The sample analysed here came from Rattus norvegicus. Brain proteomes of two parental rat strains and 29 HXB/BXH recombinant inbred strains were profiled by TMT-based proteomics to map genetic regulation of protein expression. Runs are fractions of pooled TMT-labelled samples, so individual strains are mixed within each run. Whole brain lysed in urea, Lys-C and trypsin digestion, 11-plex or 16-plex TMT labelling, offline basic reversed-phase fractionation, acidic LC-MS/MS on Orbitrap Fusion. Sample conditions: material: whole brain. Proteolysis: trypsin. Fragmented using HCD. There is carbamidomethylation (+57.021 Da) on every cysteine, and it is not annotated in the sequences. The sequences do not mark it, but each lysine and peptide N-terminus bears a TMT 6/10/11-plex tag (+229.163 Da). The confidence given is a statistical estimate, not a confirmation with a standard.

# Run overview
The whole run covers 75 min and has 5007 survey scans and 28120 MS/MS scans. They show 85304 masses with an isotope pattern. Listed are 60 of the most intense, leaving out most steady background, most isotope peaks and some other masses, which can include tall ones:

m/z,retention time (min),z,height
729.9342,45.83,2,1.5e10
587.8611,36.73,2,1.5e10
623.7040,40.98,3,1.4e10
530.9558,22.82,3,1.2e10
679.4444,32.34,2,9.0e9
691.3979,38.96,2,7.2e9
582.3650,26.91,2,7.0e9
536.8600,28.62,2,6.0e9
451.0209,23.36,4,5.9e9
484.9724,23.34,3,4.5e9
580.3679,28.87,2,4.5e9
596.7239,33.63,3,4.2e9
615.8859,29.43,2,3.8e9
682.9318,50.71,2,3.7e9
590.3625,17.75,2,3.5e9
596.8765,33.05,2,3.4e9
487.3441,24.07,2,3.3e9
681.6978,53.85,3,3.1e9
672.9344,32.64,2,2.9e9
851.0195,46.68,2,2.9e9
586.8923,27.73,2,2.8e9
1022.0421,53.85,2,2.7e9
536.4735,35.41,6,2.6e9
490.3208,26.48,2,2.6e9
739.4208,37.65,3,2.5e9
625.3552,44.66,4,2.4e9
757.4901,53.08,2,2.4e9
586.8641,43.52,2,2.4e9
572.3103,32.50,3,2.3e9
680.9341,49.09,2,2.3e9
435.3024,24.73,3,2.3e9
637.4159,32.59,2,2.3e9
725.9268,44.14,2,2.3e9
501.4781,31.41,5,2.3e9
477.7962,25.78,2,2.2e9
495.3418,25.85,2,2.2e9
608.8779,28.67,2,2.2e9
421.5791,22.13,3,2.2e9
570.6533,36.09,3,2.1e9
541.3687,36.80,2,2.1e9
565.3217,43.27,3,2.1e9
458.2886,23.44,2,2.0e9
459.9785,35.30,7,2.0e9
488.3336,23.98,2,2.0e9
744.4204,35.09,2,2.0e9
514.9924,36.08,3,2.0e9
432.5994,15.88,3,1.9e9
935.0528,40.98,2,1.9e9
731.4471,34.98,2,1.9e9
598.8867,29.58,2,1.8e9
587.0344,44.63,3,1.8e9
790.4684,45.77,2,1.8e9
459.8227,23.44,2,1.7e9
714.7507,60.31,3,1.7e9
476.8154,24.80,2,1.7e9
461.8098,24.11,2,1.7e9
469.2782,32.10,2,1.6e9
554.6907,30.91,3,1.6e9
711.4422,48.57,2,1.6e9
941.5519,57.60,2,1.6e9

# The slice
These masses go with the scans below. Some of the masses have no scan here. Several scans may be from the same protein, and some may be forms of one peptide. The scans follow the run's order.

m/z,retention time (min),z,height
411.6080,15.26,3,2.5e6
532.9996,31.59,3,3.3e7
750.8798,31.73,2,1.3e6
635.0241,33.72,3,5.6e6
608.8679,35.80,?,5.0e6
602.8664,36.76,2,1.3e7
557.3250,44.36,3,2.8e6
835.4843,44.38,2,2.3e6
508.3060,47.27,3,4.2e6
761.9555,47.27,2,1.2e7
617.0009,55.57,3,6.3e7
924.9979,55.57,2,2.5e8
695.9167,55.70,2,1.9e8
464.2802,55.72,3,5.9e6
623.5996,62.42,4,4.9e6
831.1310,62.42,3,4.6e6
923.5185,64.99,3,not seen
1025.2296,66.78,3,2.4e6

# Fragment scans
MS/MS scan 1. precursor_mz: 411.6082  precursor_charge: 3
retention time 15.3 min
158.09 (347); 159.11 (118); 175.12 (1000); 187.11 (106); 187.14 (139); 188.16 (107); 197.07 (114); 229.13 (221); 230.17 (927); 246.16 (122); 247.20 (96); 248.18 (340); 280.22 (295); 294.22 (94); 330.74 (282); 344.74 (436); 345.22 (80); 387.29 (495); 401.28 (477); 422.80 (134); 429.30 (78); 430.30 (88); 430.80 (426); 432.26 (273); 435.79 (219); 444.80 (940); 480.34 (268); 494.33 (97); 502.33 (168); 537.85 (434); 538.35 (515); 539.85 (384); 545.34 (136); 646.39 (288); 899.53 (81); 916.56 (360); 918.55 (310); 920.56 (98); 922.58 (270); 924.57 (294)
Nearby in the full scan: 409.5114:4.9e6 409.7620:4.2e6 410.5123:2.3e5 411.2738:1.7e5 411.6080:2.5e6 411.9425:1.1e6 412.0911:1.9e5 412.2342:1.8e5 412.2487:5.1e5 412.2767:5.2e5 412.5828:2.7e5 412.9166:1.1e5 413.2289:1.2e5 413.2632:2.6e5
Fragment ions: y1 at 175.12, y2 at 246.16, y3 at 345.22, y4 at 432.26, y5 at 545.34, y6 at 646.39, b1++ at 294.22, b2++ at 344.74, b3++ at 401.28, b4++ at 444.80, b5++ at 494.33, y1-NH3 at 158.09, y2-NH3 at 229.13, b4-H2O++ at 435.79, int. SV-CO at 159.11, int. SV at 187.11, tag ion at 230.17
Call: KTISVAR (99%)
From: Prolow-density lipoprotein receptor-related protein 1 (Lrp1, G3V928)

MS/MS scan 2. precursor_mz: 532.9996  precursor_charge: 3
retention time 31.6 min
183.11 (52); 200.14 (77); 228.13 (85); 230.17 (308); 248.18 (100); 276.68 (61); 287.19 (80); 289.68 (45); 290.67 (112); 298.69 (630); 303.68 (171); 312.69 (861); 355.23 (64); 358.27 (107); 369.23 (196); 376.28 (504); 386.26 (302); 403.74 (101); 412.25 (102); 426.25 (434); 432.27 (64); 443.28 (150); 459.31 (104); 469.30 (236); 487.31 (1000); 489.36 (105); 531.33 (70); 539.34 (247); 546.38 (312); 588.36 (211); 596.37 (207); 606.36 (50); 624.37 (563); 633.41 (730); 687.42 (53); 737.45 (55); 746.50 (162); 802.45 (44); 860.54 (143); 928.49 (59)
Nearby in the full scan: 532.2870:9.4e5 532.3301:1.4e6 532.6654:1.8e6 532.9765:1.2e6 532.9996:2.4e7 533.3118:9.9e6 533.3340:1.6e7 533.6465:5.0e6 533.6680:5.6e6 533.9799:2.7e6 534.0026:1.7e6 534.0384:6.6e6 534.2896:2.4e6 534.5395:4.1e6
Fragment ions: y1 at 376.28, y2 at 489.36, y3 at 546.38, y4 at 633.41, y5 at 746.50, y6 at 860.54, b1 at 287.19, b2 at 386.26, b3 at 487.31, b4 at 624.37, b4++ at 312.69, b5 at 737.45, b5++ at 369.23, b6++ at 426.25, b3-H2O at 469.30, b4-H2O at 606.36, b4-H2O++ at 303.68, a2 at 358.27, a3 at 459.31, a4 at 596.37, int. LN-CO at 200.14, int. LN at 228.13, tag ion at 230.17
Call: GVTHLNISGLK (99%)
From: Prolow-density lipoprotein receptor-related protein 1 (Lrp1, G3V928)

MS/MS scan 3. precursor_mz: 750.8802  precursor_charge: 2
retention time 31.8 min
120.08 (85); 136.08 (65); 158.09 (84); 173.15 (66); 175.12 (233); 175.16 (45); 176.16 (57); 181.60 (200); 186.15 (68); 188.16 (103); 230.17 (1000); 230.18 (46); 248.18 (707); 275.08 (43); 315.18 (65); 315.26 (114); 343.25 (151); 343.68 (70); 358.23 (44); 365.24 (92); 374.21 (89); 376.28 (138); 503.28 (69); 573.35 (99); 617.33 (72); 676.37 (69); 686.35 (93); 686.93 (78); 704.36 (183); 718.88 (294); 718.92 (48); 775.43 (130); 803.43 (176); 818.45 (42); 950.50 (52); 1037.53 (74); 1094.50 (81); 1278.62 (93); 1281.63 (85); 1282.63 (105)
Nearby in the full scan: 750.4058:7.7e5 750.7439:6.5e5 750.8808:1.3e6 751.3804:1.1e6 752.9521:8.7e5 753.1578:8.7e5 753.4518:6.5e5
Fragment ions: y1 at 175.12, b1 at 343.25, b2 at 503.28, b3 at 617.33, b4 at 704.36, b5 at 803.43, b6 at 950.50, b7 at 1037.53, y1-NH3 at 158.09, y10-CH4SO at 1094.50, b4-H2O at 686.35, a1 at 315.26, a4 at 676.37, a5 at 775.43, parent-CH4SO++ at 718.88, imm F at 120.08, tag ion at 230.17
Call: LCNSVFSM[Oxidation]AAR (99%)
From: Zinc finger ZZ-type and EF-hand domain containing 1 (Zzef1, D3ZG78)

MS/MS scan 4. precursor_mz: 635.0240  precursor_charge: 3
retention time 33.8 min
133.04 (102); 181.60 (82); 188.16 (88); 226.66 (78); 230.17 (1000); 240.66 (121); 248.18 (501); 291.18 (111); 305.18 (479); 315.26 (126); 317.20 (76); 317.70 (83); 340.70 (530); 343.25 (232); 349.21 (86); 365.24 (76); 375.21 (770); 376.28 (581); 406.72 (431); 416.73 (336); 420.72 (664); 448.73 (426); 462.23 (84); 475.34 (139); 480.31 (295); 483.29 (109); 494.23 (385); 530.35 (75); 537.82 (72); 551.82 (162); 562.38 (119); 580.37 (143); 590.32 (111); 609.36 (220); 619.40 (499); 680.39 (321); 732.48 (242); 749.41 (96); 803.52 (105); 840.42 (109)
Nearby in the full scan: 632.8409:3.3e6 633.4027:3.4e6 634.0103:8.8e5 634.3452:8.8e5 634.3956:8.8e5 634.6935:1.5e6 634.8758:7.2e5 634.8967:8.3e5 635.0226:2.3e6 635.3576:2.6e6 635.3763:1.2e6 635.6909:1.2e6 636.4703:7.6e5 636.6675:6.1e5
Fragment ions: y1 at 376.28, y2 at 475.34, y3 at 562.38, y4 at 619.40, y5 at 732.48, y6 at 803.52, b1 at 343.25, b2 at 480.31, b2++ at 240.66, b3 at 609.36, b3++ at 305.18, b4 at 680.39, b4++ at 340.70, b5 at 840.42, b5++ at 420.72, b6++ at 494.23, a1 at 315.26, imm C(cam) at 133.04, tag ion at 230.17
Call: IHEACM[Oxidation]LALGSVK (99%)
From: Importin 9 (Ipo9, D4A857)

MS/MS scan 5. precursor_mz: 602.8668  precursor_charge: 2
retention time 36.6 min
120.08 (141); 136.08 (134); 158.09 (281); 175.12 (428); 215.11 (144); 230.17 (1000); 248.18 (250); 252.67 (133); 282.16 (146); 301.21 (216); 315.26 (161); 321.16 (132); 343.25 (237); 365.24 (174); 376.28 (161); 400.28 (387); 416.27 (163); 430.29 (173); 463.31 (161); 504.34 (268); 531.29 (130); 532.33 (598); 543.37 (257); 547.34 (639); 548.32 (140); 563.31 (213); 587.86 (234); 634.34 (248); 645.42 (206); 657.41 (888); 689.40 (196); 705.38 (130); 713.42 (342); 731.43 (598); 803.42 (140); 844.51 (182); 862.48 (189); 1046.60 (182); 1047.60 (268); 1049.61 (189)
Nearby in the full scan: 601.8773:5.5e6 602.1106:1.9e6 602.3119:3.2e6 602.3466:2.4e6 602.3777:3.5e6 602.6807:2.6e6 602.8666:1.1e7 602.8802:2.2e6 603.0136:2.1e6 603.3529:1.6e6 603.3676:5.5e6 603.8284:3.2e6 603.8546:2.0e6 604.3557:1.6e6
Fragment ions: y1 at 175.12, y4 at 548.32, y7 at 862.48, b1 at 343.25, b2 at 430.29, b3 at 543.37, b4 at 657.41, y1-NH3 at 158.09, y2-NH3 at 321.16, y4-NH3 at 531.29, a1 at 315.26, imm Y at 136.08, tag ion at 230.17
Call: LSLNPIYR (98%)
From: Rho GTPase activating protein 6 (Arhgap6, A0A8I6AAE4)

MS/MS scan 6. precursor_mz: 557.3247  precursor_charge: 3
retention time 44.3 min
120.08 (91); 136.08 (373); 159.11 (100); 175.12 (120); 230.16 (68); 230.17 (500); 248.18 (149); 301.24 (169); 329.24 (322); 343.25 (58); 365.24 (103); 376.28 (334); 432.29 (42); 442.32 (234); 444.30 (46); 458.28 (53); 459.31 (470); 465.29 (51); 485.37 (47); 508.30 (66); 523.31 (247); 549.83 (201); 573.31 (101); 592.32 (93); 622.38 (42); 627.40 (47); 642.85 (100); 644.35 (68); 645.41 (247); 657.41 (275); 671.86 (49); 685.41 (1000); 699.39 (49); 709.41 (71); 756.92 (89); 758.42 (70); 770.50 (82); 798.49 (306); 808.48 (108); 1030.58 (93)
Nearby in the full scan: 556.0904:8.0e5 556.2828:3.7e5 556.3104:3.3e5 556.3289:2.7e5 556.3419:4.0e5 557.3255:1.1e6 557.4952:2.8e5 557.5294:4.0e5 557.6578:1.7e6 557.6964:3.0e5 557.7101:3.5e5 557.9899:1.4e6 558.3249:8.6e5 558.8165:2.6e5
Fragment ions: y1 at 376.28, y2 at 523.31, y3 at 622.38, y4 at 709.41, b1 at 329.24, b2 at 442.32, b4 at 685.41, b5 at 798.49, y2-CH4SO at 459.31, y4-CH4SO at 645.41, y5-CH4SO at 808.48, b7-H2O at 1030.58, a1 at 301.24, a4 at 657.41, a5 at 770.50, imm Y at 136.08, tag ion at 230.17
Call: VLNELYSVM[Oxidation]K (99%)
From: SLIT-ROBO Rho GTPase-activating protein 2 (Srgap2, D4A208)

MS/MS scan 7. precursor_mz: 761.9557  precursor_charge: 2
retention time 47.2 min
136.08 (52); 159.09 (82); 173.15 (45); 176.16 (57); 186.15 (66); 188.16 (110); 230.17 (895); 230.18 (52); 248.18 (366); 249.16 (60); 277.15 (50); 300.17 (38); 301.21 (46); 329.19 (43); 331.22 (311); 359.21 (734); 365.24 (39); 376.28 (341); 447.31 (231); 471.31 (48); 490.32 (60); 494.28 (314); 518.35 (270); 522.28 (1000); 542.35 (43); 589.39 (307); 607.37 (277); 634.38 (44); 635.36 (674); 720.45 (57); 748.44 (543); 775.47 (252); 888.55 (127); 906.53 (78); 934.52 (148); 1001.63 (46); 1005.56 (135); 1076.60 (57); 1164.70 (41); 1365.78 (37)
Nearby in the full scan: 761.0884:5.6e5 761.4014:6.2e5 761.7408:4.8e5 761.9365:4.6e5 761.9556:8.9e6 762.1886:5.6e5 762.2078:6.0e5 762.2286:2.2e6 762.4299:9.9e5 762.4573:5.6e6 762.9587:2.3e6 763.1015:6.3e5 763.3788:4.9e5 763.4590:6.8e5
Fragment ions: y1 at 376.28, y2 at 447.31, y3 at 518.35, y4 at 589.39, y5 at 775.47, y6 at 888.55, y7 at 1001.63, y8 at 1164.70, b1 at 359.21, b2 at 522.28, b3 at 635.36, b4 at 748.44, b5 at 934.52, b6 at 1005.56, b7 at 1076.60, a1 at 331.22, a2 at 494.28, a3 at 607.37, a4 at 720.45, a5 at 906.53, int. YI-CO at 249.16, int. YI at 277.15, int. LW at 300.17, imm Y at 136.08, imm W at 159.09, tag ion at 230.17
Call: EYILWAAAK (99%)
From: Phosphatidylinositol 4-kinase alpha (Pi4ka, O08662)

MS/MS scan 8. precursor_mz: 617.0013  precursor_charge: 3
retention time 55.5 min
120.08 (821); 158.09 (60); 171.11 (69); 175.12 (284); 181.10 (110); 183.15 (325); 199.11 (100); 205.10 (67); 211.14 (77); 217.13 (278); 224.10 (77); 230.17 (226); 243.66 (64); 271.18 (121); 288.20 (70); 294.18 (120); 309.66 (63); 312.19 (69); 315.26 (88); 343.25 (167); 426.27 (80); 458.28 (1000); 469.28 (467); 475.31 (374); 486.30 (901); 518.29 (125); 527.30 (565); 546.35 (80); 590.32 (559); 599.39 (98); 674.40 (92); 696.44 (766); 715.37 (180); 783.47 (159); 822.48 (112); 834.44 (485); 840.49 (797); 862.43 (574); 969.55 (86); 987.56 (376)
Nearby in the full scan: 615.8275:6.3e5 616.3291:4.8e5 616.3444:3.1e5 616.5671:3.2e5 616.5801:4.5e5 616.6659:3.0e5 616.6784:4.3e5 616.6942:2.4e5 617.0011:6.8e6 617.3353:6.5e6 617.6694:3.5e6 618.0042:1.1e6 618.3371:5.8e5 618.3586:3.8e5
Fragment ions: y1 at 175.12, y2 at 288.20, y4 at 486.30, y4++ at 243.66, y5 at 599.39, y6 at 696.44, y7 at 783.47, y8 at 840.49, y9 at 987.56, b1 at 343.25, b2 at 458.28, b4 at 715.37, b5 at 862.43, y1-NH3 at 158.09, y2-NH3 at 271.18, y4-NH3 at 469.28, y8-H2O at 822.48, y9-H2O at 969.55, a1 at 315.26, a3 at 590.32, a5 at 834.44, int. PT-CO at 171.11, int. PT-H2O at 181.10, int. PI-CO at 183.15, int. PT at 199.11, int. FG at 205.10, int. PI at 211.14, int. IPT-H2O at 294.18, int. IPT at 312.19, imm F at 120.08, tag ion at 230.17
Call: LDCPFFGSPIPTLR (99%)
From: Neurofascin (Nfasc, P97685)

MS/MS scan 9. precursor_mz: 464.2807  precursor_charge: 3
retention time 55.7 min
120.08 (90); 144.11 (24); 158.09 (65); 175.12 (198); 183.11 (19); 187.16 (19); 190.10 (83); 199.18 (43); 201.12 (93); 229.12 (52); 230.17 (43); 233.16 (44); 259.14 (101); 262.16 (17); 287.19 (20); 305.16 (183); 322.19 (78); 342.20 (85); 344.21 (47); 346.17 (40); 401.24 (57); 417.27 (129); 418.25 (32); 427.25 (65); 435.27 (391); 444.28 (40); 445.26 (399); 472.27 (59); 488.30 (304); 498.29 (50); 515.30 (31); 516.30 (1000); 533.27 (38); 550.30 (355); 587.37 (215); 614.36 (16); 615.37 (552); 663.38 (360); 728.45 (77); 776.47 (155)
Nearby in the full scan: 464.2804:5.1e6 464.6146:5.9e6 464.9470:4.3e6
Fragment ions: y1 at 175.12, y2 at 322.19, y3 at 435.27, y4 at 550.30, y5 at 663.38, y6 at 776.47, b1 at 287.19, b2 at 344.21, b3 at 445.26, b4 at 516.30, b5 at 615.37, b6 at 728.45, y1-NH3 at 158.09, y2-NH3 at 305.16, y3-NH3 at 418.25, y4-NH3 at 533.27, b3-H2O at 427.25, b4-H2O at 498.29, a3 at 417.27, a4 at 488.30, a5 at 587.37, int. LD-CO at 201.12, int. LD at 229.12, int. ILD at 342.20, imm F at 120.08, tag ion at 230.17
Call: GGTAVILDIFR (99%)
From: N-terminal EF-hand calcium-binding protein 2 (Necab2, F1LQY6)

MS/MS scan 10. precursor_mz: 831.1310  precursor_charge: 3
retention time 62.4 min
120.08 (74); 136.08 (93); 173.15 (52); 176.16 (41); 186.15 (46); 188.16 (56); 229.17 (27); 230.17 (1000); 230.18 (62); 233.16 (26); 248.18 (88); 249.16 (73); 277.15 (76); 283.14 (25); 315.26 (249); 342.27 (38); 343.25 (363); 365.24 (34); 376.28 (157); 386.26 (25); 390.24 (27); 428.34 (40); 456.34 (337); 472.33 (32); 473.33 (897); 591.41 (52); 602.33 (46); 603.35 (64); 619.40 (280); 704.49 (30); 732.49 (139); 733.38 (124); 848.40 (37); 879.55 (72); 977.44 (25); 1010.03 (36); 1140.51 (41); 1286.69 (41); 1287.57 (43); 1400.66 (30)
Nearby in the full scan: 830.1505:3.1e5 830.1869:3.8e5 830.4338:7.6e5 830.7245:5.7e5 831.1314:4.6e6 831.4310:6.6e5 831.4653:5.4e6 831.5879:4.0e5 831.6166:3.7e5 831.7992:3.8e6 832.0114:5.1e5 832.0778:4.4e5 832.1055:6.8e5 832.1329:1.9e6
Fragment ions: y1 at 376.28, y2 at 473.33, y6++ at 603.35, b1 at 343.25, b2 at 456.34, b3 at 619.40, b4 at 732.49, b5 at 879.55, b8 at 1286.69, b12++ at 1010.03, a1 at 315.26, a2 at 428.34, a3 at 591.41, a4 at 704.49, int. LY-CO at 249.16, int. LY at 277.15, int. LYL at 390.24, int. KED at 602.33, int. EDMK at 733.38, imm F at 120.08, imm Y at 136.08, tag ion at 230.17
Call: ILYLFYEDMKEDPK (99%)
From: Sulfotransferase 1 family member D1 (Sult1d1, G3V9R3) (or a close relative)

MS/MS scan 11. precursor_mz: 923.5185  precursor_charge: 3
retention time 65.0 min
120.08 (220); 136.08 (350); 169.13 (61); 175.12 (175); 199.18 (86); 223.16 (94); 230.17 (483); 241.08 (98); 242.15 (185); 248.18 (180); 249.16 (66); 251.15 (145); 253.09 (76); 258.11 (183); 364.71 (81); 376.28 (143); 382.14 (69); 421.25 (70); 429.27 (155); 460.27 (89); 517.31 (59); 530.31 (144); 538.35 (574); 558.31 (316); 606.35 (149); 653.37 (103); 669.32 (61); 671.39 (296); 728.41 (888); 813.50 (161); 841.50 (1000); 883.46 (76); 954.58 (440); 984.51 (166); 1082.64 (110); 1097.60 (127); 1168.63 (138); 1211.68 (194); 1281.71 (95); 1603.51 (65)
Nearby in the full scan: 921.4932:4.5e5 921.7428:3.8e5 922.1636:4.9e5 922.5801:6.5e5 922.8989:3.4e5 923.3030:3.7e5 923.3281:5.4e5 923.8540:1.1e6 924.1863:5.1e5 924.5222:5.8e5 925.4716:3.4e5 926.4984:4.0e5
Fragment ions: y1 at 175.12, y4 at 538.35, y5 at 653.37, y7 at 883.46, y8 at 984.51, y9 at 1097.60, y10 at 1168.63, y11 at 1281.71, b2 at 429.27, b3 at 558.31, b4 at 671.39, b5 at 728.41, b6 at 841.50, b7 at 954.58, b8 at 1082.64, b9 at 1211.68, a3 at 530.31, a6 at 813.50, int. HL-CO at 223.16, int. LQ at 242.15, int. HL at 251.15, int. DH at 253.09, int. QE at 258.11, int. EDH at 382.14, imm Y at 136.08, tag ion at 230.17
Call: AQELGLLQEYLLALTTEDHLLR (99%)
From: Zinc finger ZZ-type and EF-hand domain containing 1 (Zzef1, D3ZG78)

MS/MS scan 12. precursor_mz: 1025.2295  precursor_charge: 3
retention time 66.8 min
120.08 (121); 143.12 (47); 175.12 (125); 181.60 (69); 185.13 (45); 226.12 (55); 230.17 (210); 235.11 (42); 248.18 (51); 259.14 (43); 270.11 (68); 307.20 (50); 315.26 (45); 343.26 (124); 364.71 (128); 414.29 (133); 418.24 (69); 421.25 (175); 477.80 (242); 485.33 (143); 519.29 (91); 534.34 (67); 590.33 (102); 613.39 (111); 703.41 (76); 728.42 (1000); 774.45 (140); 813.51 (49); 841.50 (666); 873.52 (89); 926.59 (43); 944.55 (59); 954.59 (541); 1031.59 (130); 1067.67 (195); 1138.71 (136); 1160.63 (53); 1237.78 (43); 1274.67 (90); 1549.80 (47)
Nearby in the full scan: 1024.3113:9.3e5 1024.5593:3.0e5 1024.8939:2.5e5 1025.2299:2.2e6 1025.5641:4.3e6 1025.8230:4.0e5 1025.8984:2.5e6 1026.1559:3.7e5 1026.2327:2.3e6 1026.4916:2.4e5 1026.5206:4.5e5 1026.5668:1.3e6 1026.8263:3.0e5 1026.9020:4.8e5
Fragment ions: y1 at 175.12, y4 at 418.24, y5 at 519.29, y6 at 590.33, y7 at 703.41, y8 at 774.45, y9 at 873.52, y10 at 944.55, y11 at 1031.59, y12 at 1160.63, y13 at 1274.67, y15 at 1549.80, b1 at 343.26, b2 at 414.29, b3 at 485.33, b4 at 613.39, b5 at 728.42, b6 at 841.50, b7 at 954.59, b8 at 1067.67, b9 at 1138.71, b10 at 1237.78, y2-NH3 at 259.14, a1 at 315.26, a6 at 813.51, a7 at 926.59, int. LA at 185.13, imm F at 120.08, tag ion at 230.17
Call: IAAQDLLLAVATDFQNESAVALATAATR (99%)
From: Importin 9 (Ipo9, D4A857)

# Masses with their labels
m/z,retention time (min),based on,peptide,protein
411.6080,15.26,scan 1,KTISVAR,Lrp1
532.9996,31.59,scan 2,GVTHLNISGLK,Lrp1
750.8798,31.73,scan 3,LCNSVFSM[Oxidation]AAR,Zzef1
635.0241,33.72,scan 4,IHEACM[Oxidation]LALGSVK,Ipo9
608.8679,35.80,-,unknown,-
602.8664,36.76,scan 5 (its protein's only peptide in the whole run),LSLNPIYR,Arhgap6 (rests on one peptide)
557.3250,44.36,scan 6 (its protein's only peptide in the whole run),VLNELYSVM[Oxidation]K,Srgap2 (rests on one peptide)
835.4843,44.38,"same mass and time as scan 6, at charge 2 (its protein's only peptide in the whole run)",VLNELYSVM[Oxidation]K,Srgap2 (rests on one peptide)
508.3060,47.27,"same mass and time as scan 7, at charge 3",EYILWAAAK,Pi4ka
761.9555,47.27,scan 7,EYILWAAAK,Pi4ka
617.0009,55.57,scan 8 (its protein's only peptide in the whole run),LDCPFFGSPIPTLR,Nfasc (rests on one peptide)
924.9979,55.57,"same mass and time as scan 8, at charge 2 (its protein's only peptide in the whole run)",LDCPFFGSPIPTLR,Nfasc (rests on one peptide)
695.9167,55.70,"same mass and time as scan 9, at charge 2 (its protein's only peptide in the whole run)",GGTAVILDIFR,Necab2 (rests on one peptide)
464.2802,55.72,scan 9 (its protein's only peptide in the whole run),GGTAVILDIFR,Necab2 (rests on one peptide)
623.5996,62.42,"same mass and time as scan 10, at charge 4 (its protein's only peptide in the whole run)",ILYLFYEDMKEDPK,Sult1d1 (or a close relative) (rests on one peptide)
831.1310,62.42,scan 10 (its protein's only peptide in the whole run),ILYLFYEDMKEDPK,Sult1d1 (or a close relative) (rests on one peptide)
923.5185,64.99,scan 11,AQELGLLQEYLLALTTEDHLLR,Zzef1
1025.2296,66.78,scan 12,IAAQDLLLAVATDFQNESAVALATAATR,Ipo9

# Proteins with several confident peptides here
- Scans 1 and 2: 2 peptides of Prolow-density lipoprotein receptor-related protein 1 (Lrp1, G3V928). These scans cover residues 626-632 and 3949-3959 of its 4545 residues.
- Scans 3 and 11: 2 peptides of Zinc finger ZZ-type and EF-hand domain containing 1 (Zzef1, D3ZG78). These scans cover residues 1025-1035 and 2914-2935 of its 2965 residues.
- Scans 4 and 12: 2 peptides of Importin 9 (Ipo9, D4A857). These scans cover residues 400-427 and 446-458 of its 1041 residues.